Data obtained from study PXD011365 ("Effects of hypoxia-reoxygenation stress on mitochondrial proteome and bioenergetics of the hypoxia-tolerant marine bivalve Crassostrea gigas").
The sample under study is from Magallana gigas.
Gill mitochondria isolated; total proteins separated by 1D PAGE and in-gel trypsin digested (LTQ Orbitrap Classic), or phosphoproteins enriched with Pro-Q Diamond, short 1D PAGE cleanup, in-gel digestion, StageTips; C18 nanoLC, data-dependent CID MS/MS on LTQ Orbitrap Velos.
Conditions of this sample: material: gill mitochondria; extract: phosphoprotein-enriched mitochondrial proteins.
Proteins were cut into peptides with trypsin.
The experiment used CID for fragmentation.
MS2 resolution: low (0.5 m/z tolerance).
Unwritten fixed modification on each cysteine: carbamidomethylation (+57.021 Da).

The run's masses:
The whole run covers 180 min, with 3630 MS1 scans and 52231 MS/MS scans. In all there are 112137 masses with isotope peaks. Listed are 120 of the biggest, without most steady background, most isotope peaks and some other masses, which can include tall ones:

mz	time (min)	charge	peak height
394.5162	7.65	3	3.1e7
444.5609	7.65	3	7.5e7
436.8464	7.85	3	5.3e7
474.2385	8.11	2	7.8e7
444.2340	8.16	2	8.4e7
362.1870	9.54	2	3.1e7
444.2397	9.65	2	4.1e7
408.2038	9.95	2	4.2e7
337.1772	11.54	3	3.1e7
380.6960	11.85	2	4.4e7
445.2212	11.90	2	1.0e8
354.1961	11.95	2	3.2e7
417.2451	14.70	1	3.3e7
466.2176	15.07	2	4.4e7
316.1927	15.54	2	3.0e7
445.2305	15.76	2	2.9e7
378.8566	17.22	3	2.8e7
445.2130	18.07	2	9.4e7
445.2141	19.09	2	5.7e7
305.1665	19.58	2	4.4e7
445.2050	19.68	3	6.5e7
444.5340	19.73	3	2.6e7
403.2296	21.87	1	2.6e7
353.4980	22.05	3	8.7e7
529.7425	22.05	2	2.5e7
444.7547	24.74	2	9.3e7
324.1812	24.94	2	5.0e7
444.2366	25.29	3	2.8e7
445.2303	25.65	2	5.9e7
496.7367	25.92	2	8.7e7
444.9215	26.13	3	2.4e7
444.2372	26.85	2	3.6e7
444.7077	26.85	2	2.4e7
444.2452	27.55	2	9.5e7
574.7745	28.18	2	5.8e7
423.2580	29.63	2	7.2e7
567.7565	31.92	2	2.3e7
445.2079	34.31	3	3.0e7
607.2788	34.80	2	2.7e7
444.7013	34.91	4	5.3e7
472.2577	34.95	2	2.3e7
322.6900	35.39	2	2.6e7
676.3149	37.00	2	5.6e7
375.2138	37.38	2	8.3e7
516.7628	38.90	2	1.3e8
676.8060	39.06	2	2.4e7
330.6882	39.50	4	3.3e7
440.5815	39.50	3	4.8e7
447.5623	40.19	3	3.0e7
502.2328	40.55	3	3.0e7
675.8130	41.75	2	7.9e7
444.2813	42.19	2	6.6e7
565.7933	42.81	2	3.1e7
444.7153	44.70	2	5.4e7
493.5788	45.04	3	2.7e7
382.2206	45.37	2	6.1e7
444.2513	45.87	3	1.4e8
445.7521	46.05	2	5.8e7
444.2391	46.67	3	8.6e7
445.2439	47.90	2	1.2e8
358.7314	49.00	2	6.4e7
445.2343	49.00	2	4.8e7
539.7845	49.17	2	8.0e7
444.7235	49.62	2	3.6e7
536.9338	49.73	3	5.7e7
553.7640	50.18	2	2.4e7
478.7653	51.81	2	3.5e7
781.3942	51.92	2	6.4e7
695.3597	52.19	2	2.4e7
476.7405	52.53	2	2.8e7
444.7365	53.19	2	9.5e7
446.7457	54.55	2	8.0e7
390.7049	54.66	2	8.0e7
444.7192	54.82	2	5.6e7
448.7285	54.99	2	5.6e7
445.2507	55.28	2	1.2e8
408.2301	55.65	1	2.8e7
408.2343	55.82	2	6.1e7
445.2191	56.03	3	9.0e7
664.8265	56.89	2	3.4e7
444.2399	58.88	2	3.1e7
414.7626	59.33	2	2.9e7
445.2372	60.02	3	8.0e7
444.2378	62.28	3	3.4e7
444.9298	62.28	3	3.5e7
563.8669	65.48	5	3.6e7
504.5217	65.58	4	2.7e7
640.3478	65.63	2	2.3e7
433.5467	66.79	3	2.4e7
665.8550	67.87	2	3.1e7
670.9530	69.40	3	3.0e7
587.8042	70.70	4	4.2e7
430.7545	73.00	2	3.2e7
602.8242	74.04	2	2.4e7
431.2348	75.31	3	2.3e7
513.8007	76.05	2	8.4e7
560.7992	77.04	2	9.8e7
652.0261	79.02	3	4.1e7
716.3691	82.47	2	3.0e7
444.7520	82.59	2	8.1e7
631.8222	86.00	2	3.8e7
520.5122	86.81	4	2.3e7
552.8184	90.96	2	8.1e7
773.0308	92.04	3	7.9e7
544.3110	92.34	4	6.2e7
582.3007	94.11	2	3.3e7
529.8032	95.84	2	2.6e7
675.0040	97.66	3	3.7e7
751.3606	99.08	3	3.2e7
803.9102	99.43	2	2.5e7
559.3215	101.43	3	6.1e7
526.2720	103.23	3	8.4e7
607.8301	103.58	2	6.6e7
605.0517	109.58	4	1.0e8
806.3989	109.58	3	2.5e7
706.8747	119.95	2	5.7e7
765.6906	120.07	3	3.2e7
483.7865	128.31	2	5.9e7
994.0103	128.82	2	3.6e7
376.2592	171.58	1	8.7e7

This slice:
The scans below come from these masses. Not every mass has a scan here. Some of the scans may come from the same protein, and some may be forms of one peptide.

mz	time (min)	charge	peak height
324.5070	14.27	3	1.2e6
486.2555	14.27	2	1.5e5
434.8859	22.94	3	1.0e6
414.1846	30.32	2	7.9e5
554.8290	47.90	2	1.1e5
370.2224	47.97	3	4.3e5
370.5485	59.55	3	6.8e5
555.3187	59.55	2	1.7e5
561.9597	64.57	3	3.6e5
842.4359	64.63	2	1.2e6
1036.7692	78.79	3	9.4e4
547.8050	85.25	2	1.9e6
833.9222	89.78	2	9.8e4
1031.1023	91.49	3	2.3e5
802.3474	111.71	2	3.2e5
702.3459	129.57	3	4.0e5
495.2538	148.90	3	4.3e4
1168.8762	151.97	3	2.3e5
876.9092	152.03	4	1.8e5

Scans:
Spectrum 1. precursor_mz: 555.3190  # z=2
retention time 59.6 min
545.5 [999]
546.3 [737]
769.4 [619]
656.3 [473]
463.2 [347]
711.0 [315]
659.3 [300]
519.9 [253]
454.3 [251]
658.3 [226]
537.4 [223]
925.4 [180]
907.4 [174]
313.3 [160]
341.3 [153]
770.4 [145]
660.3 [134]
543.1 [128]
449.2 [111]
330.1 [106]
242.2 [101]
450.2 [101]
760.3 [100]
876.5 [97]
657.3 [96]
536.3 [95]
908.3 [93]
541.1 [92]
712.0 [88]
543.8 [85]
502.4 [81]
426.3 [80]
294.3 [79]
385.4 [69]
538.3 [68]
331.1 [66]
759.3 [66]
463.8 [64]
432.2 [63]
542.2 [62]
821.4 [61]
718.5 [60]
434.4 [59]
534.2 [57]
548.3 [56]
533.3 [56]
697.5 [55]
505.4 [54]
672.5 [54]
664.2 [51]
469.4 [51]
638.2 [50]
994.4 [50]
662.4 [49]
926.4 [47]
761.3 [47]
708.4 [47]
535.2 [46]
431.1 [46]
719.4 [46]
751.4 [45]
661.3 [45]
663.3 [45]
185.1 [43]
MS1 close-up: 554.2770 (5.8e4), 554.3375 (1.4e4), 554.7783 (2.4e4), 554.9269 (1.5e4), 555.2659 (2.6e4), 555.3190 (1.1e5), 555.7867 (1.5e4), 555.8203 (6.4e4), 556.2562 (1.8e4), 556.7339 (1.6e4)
Annotation: 656.3 [y6], 769.4 [y7], 385.4 [y7++], 925.4 [y9], 463.2 [y9++], 519.9 [y10++], 185.1 [b2], 242.2 [b3], 341.3 [b4], 454.3 [b5], 876.5 [b9], 330.1 [y3-NH3], 638.2 [y6-H2O], 751.4 [y7-H2O], 907.4 [y9-H2O], 657.3 [y6 isotope], 770.4 [y7 isotope], 908.3 [y9-H2O isotope], 926.4 [y9 isotope]
Peptide: ALGVLN[Deamidated]GHLSK (prob. 85%)
From: Elongation factor 1-gamma (A0A8W8I0T1, Magallana gigas)

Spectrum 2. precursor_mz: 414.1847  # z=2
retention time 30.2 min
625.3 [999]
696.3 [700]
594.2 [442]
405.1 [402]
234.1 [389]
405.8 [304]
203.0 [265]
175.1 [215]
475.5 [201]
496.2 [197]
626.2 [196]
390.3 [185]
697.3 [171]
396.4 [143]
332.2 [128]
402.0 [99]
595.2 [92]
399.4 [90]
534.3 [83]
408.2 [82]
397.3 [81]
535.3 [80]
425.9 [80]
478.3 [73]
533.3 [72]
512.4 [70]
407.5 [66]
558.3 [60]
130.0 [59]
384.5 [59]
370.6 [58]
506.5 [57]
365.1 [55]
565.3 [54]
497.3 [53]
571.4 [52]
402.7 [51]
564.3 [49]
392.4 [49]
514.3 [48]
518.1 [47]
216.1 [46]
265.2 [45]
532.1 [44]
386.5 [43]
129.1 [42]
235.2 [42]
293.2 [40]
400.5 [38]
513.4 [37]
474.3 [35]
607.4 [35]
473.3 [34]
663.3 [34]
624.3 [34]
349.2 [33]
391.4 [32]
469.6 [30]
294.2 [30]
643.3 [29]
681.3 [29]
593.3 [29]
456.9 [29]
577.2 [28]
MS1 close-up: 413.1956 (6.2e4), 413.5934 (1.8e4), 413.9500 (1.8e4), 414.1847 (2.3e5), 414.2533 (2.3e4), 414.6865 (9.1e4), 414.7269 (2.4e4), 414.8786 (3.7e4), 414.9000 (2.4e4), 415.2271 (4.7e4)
Annotation: 234.1 [y2], 349.2 [y3], 496.2 [y4], 625.3 [y5], 696.3 [y6], 203.0 [b2], 332.2 [b3], 594.2 [b5], 681.3 [b6], 129.1 [y1-H2O], 130.0 [y1-NH3], 216.1 [y2-H2O], 607.4 [y5-H2O], 663.3 [b6-H2O], 175.1 [a2], 405.1 [p-H2O++], 497.3 [y4 isotope], 595.2 [b5 isotope], 626.2 [y5 isotope], 697.3 [y6 isotope]
Peptide: MAEFDSK (prob. 99%)
From: Elongation factor 1-gamma (A0A8W8I0T1, Magallana gigas)

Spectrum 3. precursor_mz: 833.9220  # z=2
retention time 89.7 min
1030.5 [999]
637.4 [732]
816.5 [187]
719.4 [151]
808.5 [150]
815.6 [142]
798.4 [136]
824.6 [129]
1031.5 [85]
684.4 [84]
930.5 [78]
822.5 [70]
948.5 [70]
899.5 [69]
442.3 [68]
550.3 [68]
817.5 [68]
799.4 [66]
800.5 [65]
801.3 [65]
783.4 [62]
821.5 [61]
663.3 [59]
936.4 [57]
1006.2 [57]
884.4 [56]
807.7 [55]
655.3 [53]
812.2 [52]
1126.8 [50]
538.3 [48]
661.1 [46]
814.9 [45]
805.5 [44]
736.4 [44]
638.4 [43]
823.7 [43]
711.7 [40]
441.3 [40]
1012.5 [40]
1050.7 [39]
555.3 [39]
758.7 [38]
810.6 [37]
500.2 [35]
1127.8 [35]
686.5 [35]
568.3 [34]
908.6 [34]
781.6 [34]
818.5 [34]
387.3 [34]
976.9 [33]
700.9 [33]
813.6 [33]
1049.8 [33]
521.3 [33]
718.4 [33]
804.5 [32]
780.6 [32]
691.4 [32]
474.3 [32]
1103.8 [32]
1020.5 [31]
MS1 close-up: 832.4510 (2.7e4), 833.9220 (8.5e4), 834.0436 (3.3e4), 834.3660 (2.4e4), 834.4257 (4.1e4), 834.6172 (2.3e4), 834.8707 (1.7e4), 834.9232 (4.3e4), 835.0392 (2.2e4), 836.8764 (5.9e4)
Annotation: 719.4 [y6], 1030.5 [y9], 538.3 [b5], 637.4 [b6], 948.5 [b9], 1012.5 [y9-H2O], 521.3 [b5-NH3], 930.5 [b9-H2O], 638.4 [b6 isotope]
Peptide: [Gln->pyro-Glu]-QAIQNVPTITEQDAR (prob. 90%)
From: Protein SSUH2-like protein (A0A8W8LMS5, Magallana gigas)

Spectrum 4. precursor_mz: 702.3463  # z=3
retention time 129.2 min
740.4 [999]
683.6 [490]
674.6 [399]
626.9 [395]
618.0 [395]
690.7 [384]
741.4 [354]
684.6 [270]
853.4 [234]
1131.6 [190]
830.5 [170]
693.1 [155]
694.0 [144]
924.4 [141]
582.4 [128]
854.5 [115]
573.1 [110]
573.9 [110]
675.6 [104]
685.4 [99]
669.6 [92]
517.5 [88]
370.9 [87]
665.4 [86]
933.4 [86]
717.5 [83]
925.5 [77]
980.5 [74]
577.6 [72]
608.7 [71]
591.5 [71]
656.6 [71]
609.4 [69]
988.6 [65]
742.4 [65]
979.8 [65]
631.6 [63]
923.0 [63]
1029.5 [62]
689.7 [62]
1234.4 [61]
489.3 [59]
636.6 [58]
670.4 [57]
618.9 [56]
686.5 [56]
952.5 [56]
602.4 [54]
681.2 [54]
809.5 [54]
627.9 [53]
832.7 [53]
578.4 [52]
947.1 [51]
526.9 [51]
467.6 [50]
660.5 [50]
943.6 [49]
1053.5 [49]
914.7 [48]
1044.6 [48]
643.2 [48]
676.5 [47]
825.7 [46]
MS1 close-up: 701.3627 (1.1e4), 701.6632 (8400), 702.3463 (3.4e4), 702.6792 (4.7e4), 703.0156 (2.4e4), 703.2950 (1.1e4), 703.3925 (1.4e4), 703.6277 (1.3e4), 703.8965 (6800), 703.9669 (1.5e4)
Annotation: 643.2 [y4], 740.4 [y5], 370.9 [y5++], 853.4 [y6], 924.4 [y7], 1053.5 [y8], 988.6 [y16++], 526.9 [b9++], 591.5 [b10++], 626.9 [b11++], 683.6 [b12++], 933.4 [b8-H2O], 582.4 [b10-H2O++], 618.0 [b11-H2O++], 674.6 [b12-H2O++], 741.4 [y5 isotope], 854.5 [y6 isotope], 925.5 [y7 isotope]
Peptide: EYSNKDTLTEALPYFWK (prob. 99%)
From: Elongation factor 1-gamma (A0A8W8I0T1, Magallana gigas)

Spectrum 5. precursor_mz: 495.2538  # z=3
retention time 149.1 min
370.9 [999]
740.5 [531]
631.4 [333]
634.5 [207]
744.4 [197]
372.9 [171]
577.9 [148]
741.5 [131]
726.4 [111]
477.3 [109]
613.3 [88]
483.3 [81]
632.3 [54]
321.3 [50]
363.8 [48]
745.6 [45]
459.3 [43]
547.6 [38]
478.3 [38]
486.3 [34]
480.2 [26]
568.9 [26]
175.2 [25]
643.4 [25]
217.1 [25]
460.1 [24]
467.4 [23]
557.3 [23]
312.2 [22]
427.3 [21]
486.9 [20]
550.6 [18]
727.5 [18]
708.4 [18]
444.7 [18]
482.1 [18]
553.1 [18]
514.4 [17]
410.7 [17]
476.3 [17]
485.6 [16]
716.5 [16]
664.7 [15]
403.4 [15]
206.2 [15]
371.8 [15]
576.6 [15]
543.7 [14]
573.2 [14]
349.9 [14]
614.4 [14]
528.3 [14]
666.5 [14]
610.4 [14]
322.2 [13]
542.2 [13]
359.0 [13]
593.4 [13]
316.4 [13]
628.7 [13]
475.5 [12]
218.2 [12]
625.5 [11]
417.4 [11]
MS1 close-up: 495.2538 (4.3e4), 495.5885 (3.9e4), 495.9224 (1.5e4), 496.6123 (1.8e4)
Compared with scan 4, the neutral mass is about 621.28 Da lighter. Shared peaks include scan 4's y4, y5 and y5++. Shifted by that mass, divided by the ion's charge: that scan's b12++ to 372.9 (b7++ here).
Annotation: 480.2 [y3], 643.4 [y4], 740.5 [y5], 370.9 [y5++], 427.3 [y6++], 577.9 [y9++], 634.5 [y10++], 217.1 [b2], 631.4 [b6], 744.4 [b7], 372.9 [b7++], 568.9 [y9-H2O++], 312.2 [b3-H2O], 613.3 [b6-H2O], 726.4 [b7-H2O], 363.8 [b7-H2O++], 614.4 [b6-H2O isotope], 632.3 [b6 isotope], 727.5 [b7-H2O isotope], 741.5 [y5 isotope], 745.6 [b7 isotope]
Peptide: DTLTEALPYFWK (prob. 99%)
From: Elongation factor 1-gamma (A0A8W8I0T1, Magallana gigas)

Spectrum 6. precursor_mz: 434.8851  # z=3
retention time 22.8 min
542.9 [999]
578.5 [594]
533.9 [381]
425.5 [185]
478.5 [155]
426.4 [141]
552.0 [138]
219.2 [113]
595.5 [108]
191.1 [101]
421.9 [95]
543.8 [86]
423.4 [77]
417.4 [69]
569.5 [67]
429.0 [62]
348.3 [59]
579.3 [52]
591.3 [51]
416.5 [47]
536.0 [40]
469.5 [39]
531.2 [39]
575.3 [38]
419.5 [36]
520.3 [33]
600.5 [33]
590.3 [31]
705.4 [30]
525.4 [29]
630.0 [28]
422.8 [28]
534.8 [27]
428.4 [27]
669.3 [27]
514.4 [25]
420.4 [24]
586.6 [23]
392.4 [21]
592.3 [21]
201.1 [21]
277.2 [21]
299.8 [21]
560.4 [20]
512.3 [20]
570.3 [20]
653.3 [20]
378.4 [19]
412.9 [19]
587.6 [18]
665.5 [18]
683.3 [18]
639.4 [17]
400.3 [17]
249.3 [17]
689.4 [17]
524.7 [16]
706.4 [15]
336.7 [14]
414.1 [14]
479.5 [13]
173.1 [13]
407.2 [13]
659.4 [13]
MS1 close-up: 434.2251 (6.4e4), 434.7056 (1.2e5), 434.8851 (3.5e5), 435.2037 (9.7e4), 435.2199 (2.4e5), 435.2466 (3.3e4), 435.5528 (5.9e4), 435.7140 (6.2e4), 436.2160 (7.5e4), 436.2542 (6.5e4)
Annotation: 419.5 [y5], 520.3 [y6], 705.4 [y8], 421.9 [y9++], 542.9 [y11++], 578.5 [y12++], 219.2 [b2], 392.4 [b7++], 533.9 [y11-H2O++], 191.1 [a2], 478.5 [y10++ or b9++], 706.4 [y8 isotope]
Peptide: FAELHGQTAGSGK (prob. 99%)
From: Elongation factor 1-gamma (A0A8W8I0T1, Magallana gigas)

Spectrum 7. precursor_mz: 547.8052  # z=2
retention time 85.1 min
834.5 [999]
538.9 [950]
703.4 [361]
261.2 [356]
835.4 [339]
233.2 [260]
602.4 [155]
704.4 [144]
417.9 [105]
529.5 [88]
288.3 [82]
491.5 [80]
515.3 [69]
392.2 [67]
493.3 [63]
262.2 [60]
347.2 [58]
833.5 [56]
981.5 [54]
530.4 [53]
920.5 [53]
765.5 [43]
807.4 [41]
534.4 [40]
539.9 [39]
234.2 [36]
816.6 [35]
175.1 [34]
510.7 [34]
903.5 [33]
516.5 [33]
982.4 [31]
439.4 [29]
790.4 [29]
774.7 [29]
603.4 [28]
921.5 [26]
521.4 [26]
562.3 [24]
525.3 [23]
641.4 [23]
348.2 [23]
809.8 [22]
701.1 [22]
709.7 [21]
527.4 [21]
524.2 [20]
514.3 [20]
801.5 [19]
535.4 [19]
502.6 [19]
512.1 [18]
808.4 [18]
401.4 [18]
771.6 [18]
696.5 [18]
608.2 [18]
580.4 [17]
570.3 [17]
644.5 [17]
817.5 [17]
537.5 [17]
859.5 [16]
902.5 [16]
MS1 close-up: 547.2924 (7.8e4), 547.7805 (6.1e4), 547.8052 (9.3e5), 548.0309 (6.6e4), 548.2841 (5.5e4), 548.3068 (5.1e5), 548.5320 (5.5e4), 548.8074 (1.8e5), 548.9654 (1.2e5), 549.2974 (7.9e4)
Annotation: 175.1 [y1], 288.3 [y2], 515.3 [y4], 602.4 [y5], 703.4 [y6], 834.5 [y7], 417.9 [y7++], 981.5 [y8], 491.5 [y8++], 261.2 [b2], 392.2 [b3], 493.3 [b4], 807.4 [b7], 920.5 [b8], 562.3 [b5-H2O], 790.4 [b7-NH3], 902.5 [b8-H2O], 903.5 [b8-NH3], 233.2 [a2], 538.9 [p-H2O++], 603.4 [y5 isotope], 704.4 [y6 isotope], 808.4 [b7 isotope], 835.4 [y7 isotope], 921.5 [b8 isotope], 982.4 [y8 isotope]
Peptide: IFMTSNLIR (prob. 99%)
From: Elongation factor 1-gamma (A0A8W8I0T1, Magallana gigas)

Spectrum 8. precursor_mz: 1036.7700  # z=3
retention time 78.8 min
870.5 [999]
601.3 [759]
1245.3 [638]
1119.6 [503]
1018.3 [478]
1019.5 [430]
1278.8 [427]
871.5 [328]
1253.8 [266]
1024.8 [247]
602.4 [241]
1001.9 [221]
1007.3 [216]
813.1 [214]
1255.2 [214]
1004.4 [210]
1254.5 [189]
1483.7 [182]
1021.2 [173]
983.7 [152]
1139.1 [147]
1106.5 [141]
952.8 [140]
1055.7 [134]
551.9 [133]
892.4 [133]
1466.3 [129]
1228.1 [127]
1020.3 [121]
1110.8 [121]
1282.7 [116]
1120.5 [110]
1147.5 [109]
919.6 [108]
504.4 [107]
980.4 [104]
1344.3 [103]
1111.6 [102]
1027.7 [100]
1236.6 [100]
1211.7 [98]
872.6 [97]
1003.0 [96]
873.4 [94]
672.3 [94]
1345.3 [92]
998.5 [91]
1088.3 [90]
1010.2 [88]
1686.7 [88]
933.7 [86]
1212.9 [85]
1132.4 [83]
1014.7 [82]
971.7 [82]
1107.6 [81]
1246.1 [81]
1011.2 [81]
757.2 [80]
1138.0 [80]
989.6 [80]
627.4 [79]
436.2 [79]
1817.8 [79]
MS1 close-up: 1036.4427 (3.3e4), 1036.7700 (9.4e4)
Annotation: 504.4 [y4], 601.3 [y5], 672.3 [y6], 870.5 [y8], 436.2 [y8++], 998.5 [y9], 1001.9 [y18++], 1278.8 [y23++], 892.4 [b8], 1007.3 [b9], 1106.5 [b10], 627.4 [b11++], 1483.7 [b13], 1119.6 [b20++], 1254.5 [b23++], 919.6 [y17-H2O++], 989.6 [b9-H2O], 1245.3 [b23-H2O++], 602.4 [y5 isotope], 871.5 [y8 isotope], 1107.6 [b10 isotope]
Peptide: FSGEMPNEDVM[Oxidation]DDPN[Deamidated]SQEAQPTAPPMEK (prob. 55%) / FSGEMPNEDVM[Oxidation]DDPNSQEAQPTAPPMEK picked at isotope +1 (prob. 15%) / FSGEMPNEDVM[Oxidation]DDPNSQ[Deamidated]EAQPTAPPMEK (prob. 15%)
From: Protein SSUH2-like protein (A0A8W8LMS5, Magallana gigas)

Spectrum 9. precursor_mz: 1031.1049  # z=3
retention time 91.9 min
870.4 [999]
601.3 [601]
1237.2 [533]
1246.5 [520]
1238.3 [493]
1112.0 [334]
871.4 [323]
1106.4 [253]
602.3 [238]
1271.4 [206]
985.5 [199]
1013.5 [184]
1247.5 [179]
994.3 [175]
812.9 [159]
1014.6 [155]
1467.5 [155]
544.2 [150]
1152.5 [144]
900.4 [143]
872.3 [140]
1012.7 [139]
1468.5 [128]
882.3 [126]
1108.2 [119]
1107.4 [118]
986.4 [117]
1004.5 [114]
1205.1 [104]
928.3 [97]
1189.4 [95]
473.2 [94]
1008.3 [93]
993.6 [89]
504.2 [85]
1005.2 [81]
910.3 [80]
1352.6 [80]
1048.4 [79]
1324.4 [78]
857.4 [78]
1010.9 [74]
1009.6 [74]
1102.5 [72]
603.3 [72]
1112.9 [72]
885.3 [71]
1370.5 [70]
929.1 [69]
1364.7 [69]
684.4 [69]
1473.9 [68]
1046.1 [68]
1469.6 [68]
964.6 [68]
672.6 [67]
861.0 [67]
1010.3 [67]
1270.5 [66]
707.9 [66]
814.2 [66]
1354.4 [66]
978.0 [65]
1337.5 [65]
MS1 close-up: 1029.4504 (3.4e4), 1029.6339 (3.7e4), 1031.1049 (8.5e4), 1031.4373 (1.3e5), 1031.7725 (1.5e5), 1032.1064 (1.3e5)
Annotation: 504.2 [y4], 601.3 [y5], 870.4 [y8], 812.9 [y15++], 928.3 [y17++], 993.6 [y18++], 1270.5 [y23++], 1106.4 [b10], 1352.6 [b12], 1467.5 [b13], 1102.5 [b20-H2O++], 1324.4 [a12], 1237.2 [b23-H2O++ or b11], 602.3 [y5 isotope], 871.4 [y8 isotope], 1107.4 [b10 isotope], 1468.5 [b13 isotope]
Peptide: FSGEMPNEDVMDDPNSQEAQPTAPPMEK (prob. 90%)
From: Protein SSUH2-like protein (A0A8W8LMS5, Magallana gigas)

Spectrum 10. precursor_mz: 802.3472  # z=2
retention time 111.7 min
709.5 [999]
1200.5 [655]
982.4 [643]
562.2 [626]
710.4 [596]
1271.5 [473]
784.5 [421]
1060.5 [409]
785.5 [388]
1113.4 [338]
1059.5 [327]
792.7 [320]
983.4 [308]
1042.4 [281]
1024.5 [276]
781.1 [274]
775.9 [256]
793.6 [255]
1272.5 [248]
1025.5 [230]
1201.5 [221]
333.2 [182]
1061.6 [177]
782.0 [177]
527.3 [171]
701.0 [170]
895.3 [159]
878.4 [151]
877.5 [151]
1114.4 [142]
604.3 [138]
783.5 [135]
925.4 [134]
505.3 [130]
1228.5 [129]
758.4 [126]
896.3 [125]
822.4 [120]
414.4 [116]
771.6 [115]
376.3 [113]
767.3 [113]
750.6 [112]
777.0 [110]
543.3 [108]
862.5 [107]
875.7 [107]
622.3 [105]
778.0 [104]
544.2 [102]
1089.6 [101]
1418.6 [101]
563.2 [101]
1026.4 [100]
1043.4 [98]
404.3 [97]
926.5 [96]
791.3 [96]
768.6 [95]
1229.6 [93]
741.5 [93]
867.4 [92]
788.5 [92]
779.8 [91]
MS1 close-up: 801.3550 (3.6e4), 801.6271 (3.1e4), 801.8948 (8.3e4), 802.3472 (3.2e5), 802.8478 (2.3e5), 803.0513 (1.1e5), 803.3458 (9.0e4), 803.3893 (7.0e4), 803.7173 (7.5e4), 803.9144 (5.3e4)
Annotation: 505.3 [y4], 562.2 [y5], 822.4 [y7], 982.4 [y8], 1113.4 [y9], 1200.5 [y10], 1271.5 [y11], 1418.6 [y12], 333.2 [b3], 622.3 [b6], 895.3 [b8], 1042.4 [b9], 1228.5 [b11], 878.4 [b8-NH3], 376.3 [y3 or a4], 563.2 [y5 isotope], 983.4 [y8 isotope], 1043.4 [b9 isotope], 1114.4 [y9 isotope], 1201.5 [y10 isotope], 1229.6 [b11 isotope], 1272.5 [y11 isotope]
Peptide: NAFASMCIFGEDNK (prob. 99%)
From: Elongation factor 1-gamma (A0A8W8I0T1, Magallana gigas)

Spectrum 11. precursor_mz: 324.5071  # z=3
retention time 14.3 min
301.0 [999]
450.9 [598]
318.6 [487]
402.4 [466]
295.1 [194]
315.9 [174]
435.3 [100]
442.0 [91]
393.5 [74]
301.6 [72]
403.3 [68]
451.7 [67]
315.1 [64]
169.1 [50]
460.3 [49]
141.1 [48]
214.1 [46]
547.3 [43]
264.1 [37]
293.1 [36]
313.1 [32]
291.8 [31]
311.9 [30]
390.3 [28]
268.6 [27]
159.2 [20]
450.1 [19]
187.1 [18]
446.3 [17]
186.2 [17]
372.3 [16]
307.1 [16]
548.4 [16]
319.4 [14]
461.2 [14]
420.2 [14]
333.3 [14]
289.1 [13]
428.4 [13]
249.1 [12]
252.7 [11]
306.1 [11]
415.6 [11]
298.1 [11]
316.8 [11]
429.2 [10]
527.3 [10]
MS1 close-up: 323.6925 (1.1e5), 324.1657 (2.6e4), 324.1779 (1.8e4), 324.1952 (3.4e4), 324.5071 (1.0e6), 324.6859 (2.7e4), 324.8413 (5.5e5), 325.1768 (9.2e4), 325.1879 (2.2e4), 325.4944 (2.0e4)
Annotation: 264.1 [y4++], 402.4 [y6++], 450.9 [y7++], 301.0 [y7+++], 169.1 [b2], 291.8 [b5++], 442.0 [y7-H2O++], 295.1 [y7-H2O+++], 141.1 [a2], 318.6 [p-H2O+++]
Peptide: APYIHTNR (prob. 98%)
From: Elongation factor 1-gamma (A0A8W8I0T1, Magallana gigas)

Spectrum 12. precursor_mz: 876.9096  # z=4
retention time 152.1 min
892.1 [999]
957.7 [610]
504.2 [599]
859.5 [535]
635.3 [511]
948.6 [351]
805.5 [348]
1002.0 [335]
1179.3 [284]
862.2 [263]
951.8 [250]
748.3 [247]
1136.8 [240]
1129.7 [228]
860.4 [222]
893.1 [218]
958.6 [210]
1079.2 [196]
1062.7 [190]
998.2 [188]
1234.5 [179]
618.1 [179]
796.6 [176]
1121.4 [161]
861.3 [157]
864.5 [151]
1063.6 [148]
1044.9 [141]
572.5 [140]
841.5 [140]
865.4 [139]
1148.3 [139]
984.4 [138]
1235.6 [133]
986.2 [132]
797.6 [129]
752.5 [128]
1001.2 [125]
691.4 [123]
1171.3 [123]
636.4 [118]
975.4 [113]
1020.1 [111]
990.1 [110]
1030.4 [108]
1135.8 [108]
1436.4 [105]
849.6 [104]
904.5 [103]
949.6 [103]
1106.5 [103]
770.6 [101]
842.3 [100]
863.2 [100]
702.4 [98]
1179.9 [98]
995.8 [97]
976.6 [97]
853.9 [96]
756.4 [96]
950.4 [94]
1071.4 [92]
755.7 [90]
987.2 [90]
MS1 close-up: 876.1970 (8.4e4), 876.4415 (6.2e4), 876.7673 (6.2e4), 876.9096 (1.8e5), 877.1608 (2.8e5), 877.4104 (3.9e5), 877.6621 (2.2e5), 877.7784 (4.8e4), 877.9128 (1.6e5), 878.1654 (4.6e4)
Annotation: 504.2 [y5], 635.3 [y6], 748.3 [y7], 805.5 [y15++], 862.2 [y16++], 998.2 [y19++], 1062.7 [y20++], 702.4 [b7], 1121.4 [b11], 1234.5 [b12], 892.1 [b17++], 948.6 [b18++], 1129.7 [b21++], 1179.3 [b22++], 636.4 [y6 isotope], 1235.6 [b12 isotope]
Peptide: VPAFESASGDCLFESNAIAQYVSNAQLMGANSR (prob. 90%)
From: Elongation factor 1-gamma (A0A8W8I0T1, Magallana gigas)

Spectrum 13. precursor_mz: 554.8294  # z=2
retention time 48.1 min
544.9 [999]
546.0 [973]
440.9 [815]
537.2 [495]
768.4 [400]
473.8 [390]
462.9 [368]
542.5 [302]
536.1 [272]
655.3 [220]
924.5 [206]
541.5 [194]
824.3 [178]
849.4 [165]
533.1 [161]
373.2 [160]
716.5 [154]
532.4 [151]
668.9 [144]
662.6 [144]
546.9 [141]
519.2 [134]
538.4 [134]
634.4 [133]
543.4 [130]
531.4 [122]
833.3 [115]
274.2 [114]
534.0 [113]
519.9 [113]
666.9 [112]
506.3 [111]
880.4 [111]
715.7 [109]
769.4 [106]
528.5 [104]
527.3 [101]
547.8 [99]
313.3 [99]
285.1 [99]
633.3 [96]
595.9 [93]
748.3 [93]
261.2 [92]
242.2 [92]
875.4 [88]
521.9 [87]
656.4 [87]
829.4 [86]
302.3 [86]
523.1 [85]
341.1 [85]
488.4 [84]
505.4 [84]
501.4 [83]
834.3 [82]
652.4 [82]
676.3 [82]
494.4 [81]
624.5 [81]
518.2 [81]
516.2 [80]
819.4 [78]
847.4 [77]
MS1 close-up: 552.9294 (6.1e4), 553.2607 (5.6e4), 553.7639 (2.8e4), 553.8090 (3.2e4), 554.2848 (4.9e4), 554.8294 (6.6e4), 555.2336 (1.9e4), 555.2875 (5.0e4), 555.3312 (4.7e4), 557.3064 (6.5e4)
Relative to scan 1, this peptide measures about 0.98 Da lighter. The peaks in common include scan 1's b3, b4 and y9++.
Annotation: 541.5 [y5], 655.3 [y6], 768.4 [y7], 924.5 [y9], 462.9 [y9++], 242.2 [b3], 341.1 [b4], 875.4 [b9], 313.3 [a4], 847.4 [a9], 656.4 [y6 isotope], 769.4 [y7 isotope]
Peptide: ALGVLNGHLSK (prob. 98%)
From: Elongation factor 1-gamma (A0A8W8I0T1, Magallana gigas)

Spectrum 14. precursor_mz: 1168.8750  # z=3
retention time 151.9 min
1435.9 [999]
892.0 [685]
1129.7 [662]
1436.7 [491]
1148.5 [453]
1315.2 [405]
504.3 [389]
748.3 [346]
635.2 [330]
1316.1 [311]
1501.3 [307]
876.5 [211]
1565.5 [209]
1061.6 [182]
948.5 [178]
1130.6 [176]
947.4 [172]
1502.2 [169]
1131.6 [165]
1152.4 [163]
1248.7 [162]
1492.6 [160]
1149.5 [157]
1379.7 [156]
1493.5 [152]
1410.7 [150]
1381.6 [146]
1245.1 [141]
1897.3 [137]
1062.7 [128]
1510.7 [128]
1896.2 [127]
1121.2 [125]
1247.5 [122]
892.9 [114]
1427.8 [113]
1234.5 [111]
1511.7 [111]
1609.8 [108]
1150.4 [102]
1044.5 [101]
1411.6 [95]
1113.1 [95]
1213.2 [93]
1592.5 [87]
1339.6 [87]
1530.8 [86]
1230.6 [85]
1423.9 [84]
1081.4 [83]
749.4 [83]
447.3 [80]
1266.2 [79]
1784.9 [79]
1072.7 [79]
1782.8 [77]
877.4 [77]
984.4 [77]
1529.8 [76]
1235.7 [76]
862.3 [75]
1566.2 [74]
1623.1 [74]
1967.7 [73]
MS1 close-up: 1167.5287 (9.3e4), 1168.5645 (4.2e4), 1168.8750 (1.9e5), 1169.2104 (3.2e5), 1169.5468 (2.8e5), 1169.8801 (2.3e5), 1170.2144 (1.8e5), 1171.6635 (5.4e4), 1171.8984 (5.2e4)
The same neutral mass as scan 12, in a different charge state and at about the same time. Recurring here: scan 12's b12, b17++, b18++, b21++, y5, y6, y7 and y16++.
Annotation: 447.3 [y4], 504.3 [y5], 635.2 [y6], 748.3 [y7], 876.5 [y8], 947.4 [y9], 1061.6 [y10], 1148.5 [y11], 1247.5 [y12], 1410.7 [y13], 1609.8 [y15], 862.3 [y16++], 1234.5 [b12], 1381.6 [b13], 1510.7 [b14], 1782.8 [b17], 892.0 [b17++], 948.5 [b18++], 984.4 [b19++], 1129.7 [b21++], 1315.2 [b25++], 1435.9 [b27++], 1501.3 [b28++], 1529.8 [b29++], 1565.5 [b30++], 1044.5 [y10-NH3], 1230.6 [y12-NH3], 749.4 [y7 isotope], 877.4 [y8 isotope], 1149.5 [y11 isotope], 1235.7 [b12 isotope], 1411.6 [y13 isotope], 1511.7 [b14 isotope]
Peptide: VPAFESASGDCLFESNAIAQYVSNAQLMGANSR (prob. 99%)
From: Elongation factor 1-gamma (A0A8W8I0T1, Magallana gigas)

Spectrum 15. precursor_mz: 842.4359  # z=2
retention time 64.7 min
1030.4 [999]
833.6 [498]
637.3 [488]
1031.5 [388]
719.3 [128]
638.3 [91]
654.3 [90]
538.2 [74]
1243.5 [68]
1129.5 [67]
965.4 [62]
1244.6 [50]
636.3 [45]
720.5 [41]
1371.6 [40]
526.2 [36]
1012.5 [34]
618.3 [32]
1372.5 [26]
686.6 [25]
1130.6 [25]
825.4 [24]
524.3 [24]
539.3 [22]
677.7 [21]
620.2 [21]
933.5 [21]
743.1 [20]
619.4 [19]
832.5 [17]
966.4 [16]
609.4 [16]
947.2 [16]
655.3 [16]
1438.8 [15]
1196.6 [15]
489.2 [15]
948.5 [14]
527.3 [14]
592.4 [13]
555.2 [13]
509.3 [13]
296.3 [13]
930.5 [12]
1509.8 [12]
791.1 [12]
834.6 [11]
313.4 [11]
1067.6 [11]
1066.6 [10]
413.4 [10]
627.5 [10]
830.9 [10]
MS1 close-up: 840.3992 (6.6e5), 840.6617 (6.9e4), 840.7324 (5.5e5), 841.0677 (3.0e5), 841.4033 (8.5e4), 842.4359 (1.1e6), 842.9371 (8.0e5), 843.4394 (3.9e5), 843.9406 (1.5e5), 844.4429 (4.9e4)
Relative to scan 3, this peptide measures about 17.03 Da heavier. Recurring here: scan 3's y6 and y9. Moved by the same mass: that scan's b6 to 654.3, b9 to 965.4.
Annotation: 489.2 [y4], 618.3 [y5], 719.3 [y6], 933.5 [y8], 1030.4 [y9], 1129.5 [y10], 1243.5 [y11], 1371.6 [y12], 743.1 [y13++], 654.3 [b6], 965.4 [b9], 1066.6 [b10], 1012.5 [y9-H2O], 538.2 [b5-NH3], 636.3 [b6-H2O], 637.3 [b6-NH3], 833.6 [p-H2O++], 539.3 [b5-NH3 isotope], 638.3 [b6-NH3 isotope], 655.3 [b6 isotope], 720.5 [y6 isotope], 966.4 [b9 isotope], 1031.5 [y9 isotope], 1130.6 [y10 isotope], 1244.6 [y11 isotope], 1372.5 [y12 isotope]
Peptide: QAIQNVPTITEQDAR (prob. 99%)
From: Protein SSUH2-like protein (A0A8W8LMS5, Magallana gigas)

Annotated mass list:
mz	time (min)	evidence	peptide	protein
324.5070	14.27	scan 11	APYIHTNR	Elongation factor 1-gamma (A0A8W8I0T1)
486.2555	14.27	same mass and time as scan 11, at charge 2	APYIHTNR	Elongation factor 1-gamma (A0A8W8I0T1)
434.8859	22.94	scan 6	FAELHGQTAGSGK	Elongation factor 1-gamma (A0A8W8I0T1)
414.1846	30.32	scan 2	MAEFDSK	Elongation factor 1-gamma (A0A8W8I0T1)
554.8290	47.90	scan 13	ALGVLNGHLSK	Elongation factor 1-gamma (A0A8W8I0T1)
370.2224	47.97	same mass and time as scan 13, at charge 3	ALGVLNGHLSK	Elongation factor 1-gamma (A0A8W8I0T1)
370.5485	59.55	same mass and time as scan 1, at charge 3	ALGVLN[Deamidated]GHLSK	Elongation factor 1-gamma (A0A8W8I0T1)
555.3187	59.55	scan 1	ALGVLN[Deamidated]GHLSK	Elongation factor 1-gamma (A0A8W8I0T1)
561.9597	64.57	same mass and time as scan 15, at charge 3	QAIQNVPTITEQDAR	Protein SSUH2-like protein (A0A8W8LMS5)
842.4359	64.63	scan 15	QAIQNVPTITEQDAR	Protein SSUH2-like protein (A0A8W8LMS5)
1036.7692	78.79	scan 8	FSGEMPNEDVM[Oxidation]DDPN[Deamidated]SQEAQPTAPPMEK (uncertain)	Protein SSUH2-like protein (A0A8W8LMS5)
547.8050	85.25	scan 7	IFMTSNLIR	Elongation factor 1-gamma (A0A8W8I0T1)
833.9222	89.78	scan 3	[Gln->pyro-Glu]-QAIQNVPTITEQDAR	Protein SSUH2-like protein (A0A8W8LMS5)
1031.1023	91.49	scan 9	FSGEMPNEDVMDDPNSQEAQPTAPPMEK	Protein SSUH2-like protein (A0A8W8LMS5)
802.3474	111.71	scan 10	NAFASMCIFGEDNK	Elongation factor 1-gamma (A0A8W8I0T1)
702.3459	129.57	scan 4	EYSNKDTLTEALPYFWK	Elongation factor 1-gamma (A0A8W8I0T1)
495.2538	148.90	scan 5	DTLTEALPYFWK	Elongation factor 1-gamma (A0A8W8I0T1)
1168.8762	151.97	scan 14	VPAFESASGDCLFESNAIAQYVSNAQLMGANSR	Elongation factor 1-gamma (A0A8W8I0T1)
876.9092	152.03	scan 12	VPAFESASGDCLFESNAIAQYVSNAQLMGANSR	Elongation factor 1-gamma (A0A8W8I0T1)

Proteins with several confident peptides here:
- Scans 1, 2, 4, 5, 6, 7, 10, 11, 12, 13 and 14: 9 peptides of Elongation factor 1-gamma (A0A8W8I0T1, Magallana gigas). These scans cover residues 55-87, 135-145, 179-186, 210-216, 218-230, 280-296, 319-327 and 339-352 of its 419 residues.
- Scans 3, 8, 9 and 15: 2 peptides of Protein SSUH2-like protein (A0A8W8LMS5, Magallana gigas). These scans cover residues 106-133 and 168-182 of its 479 residues.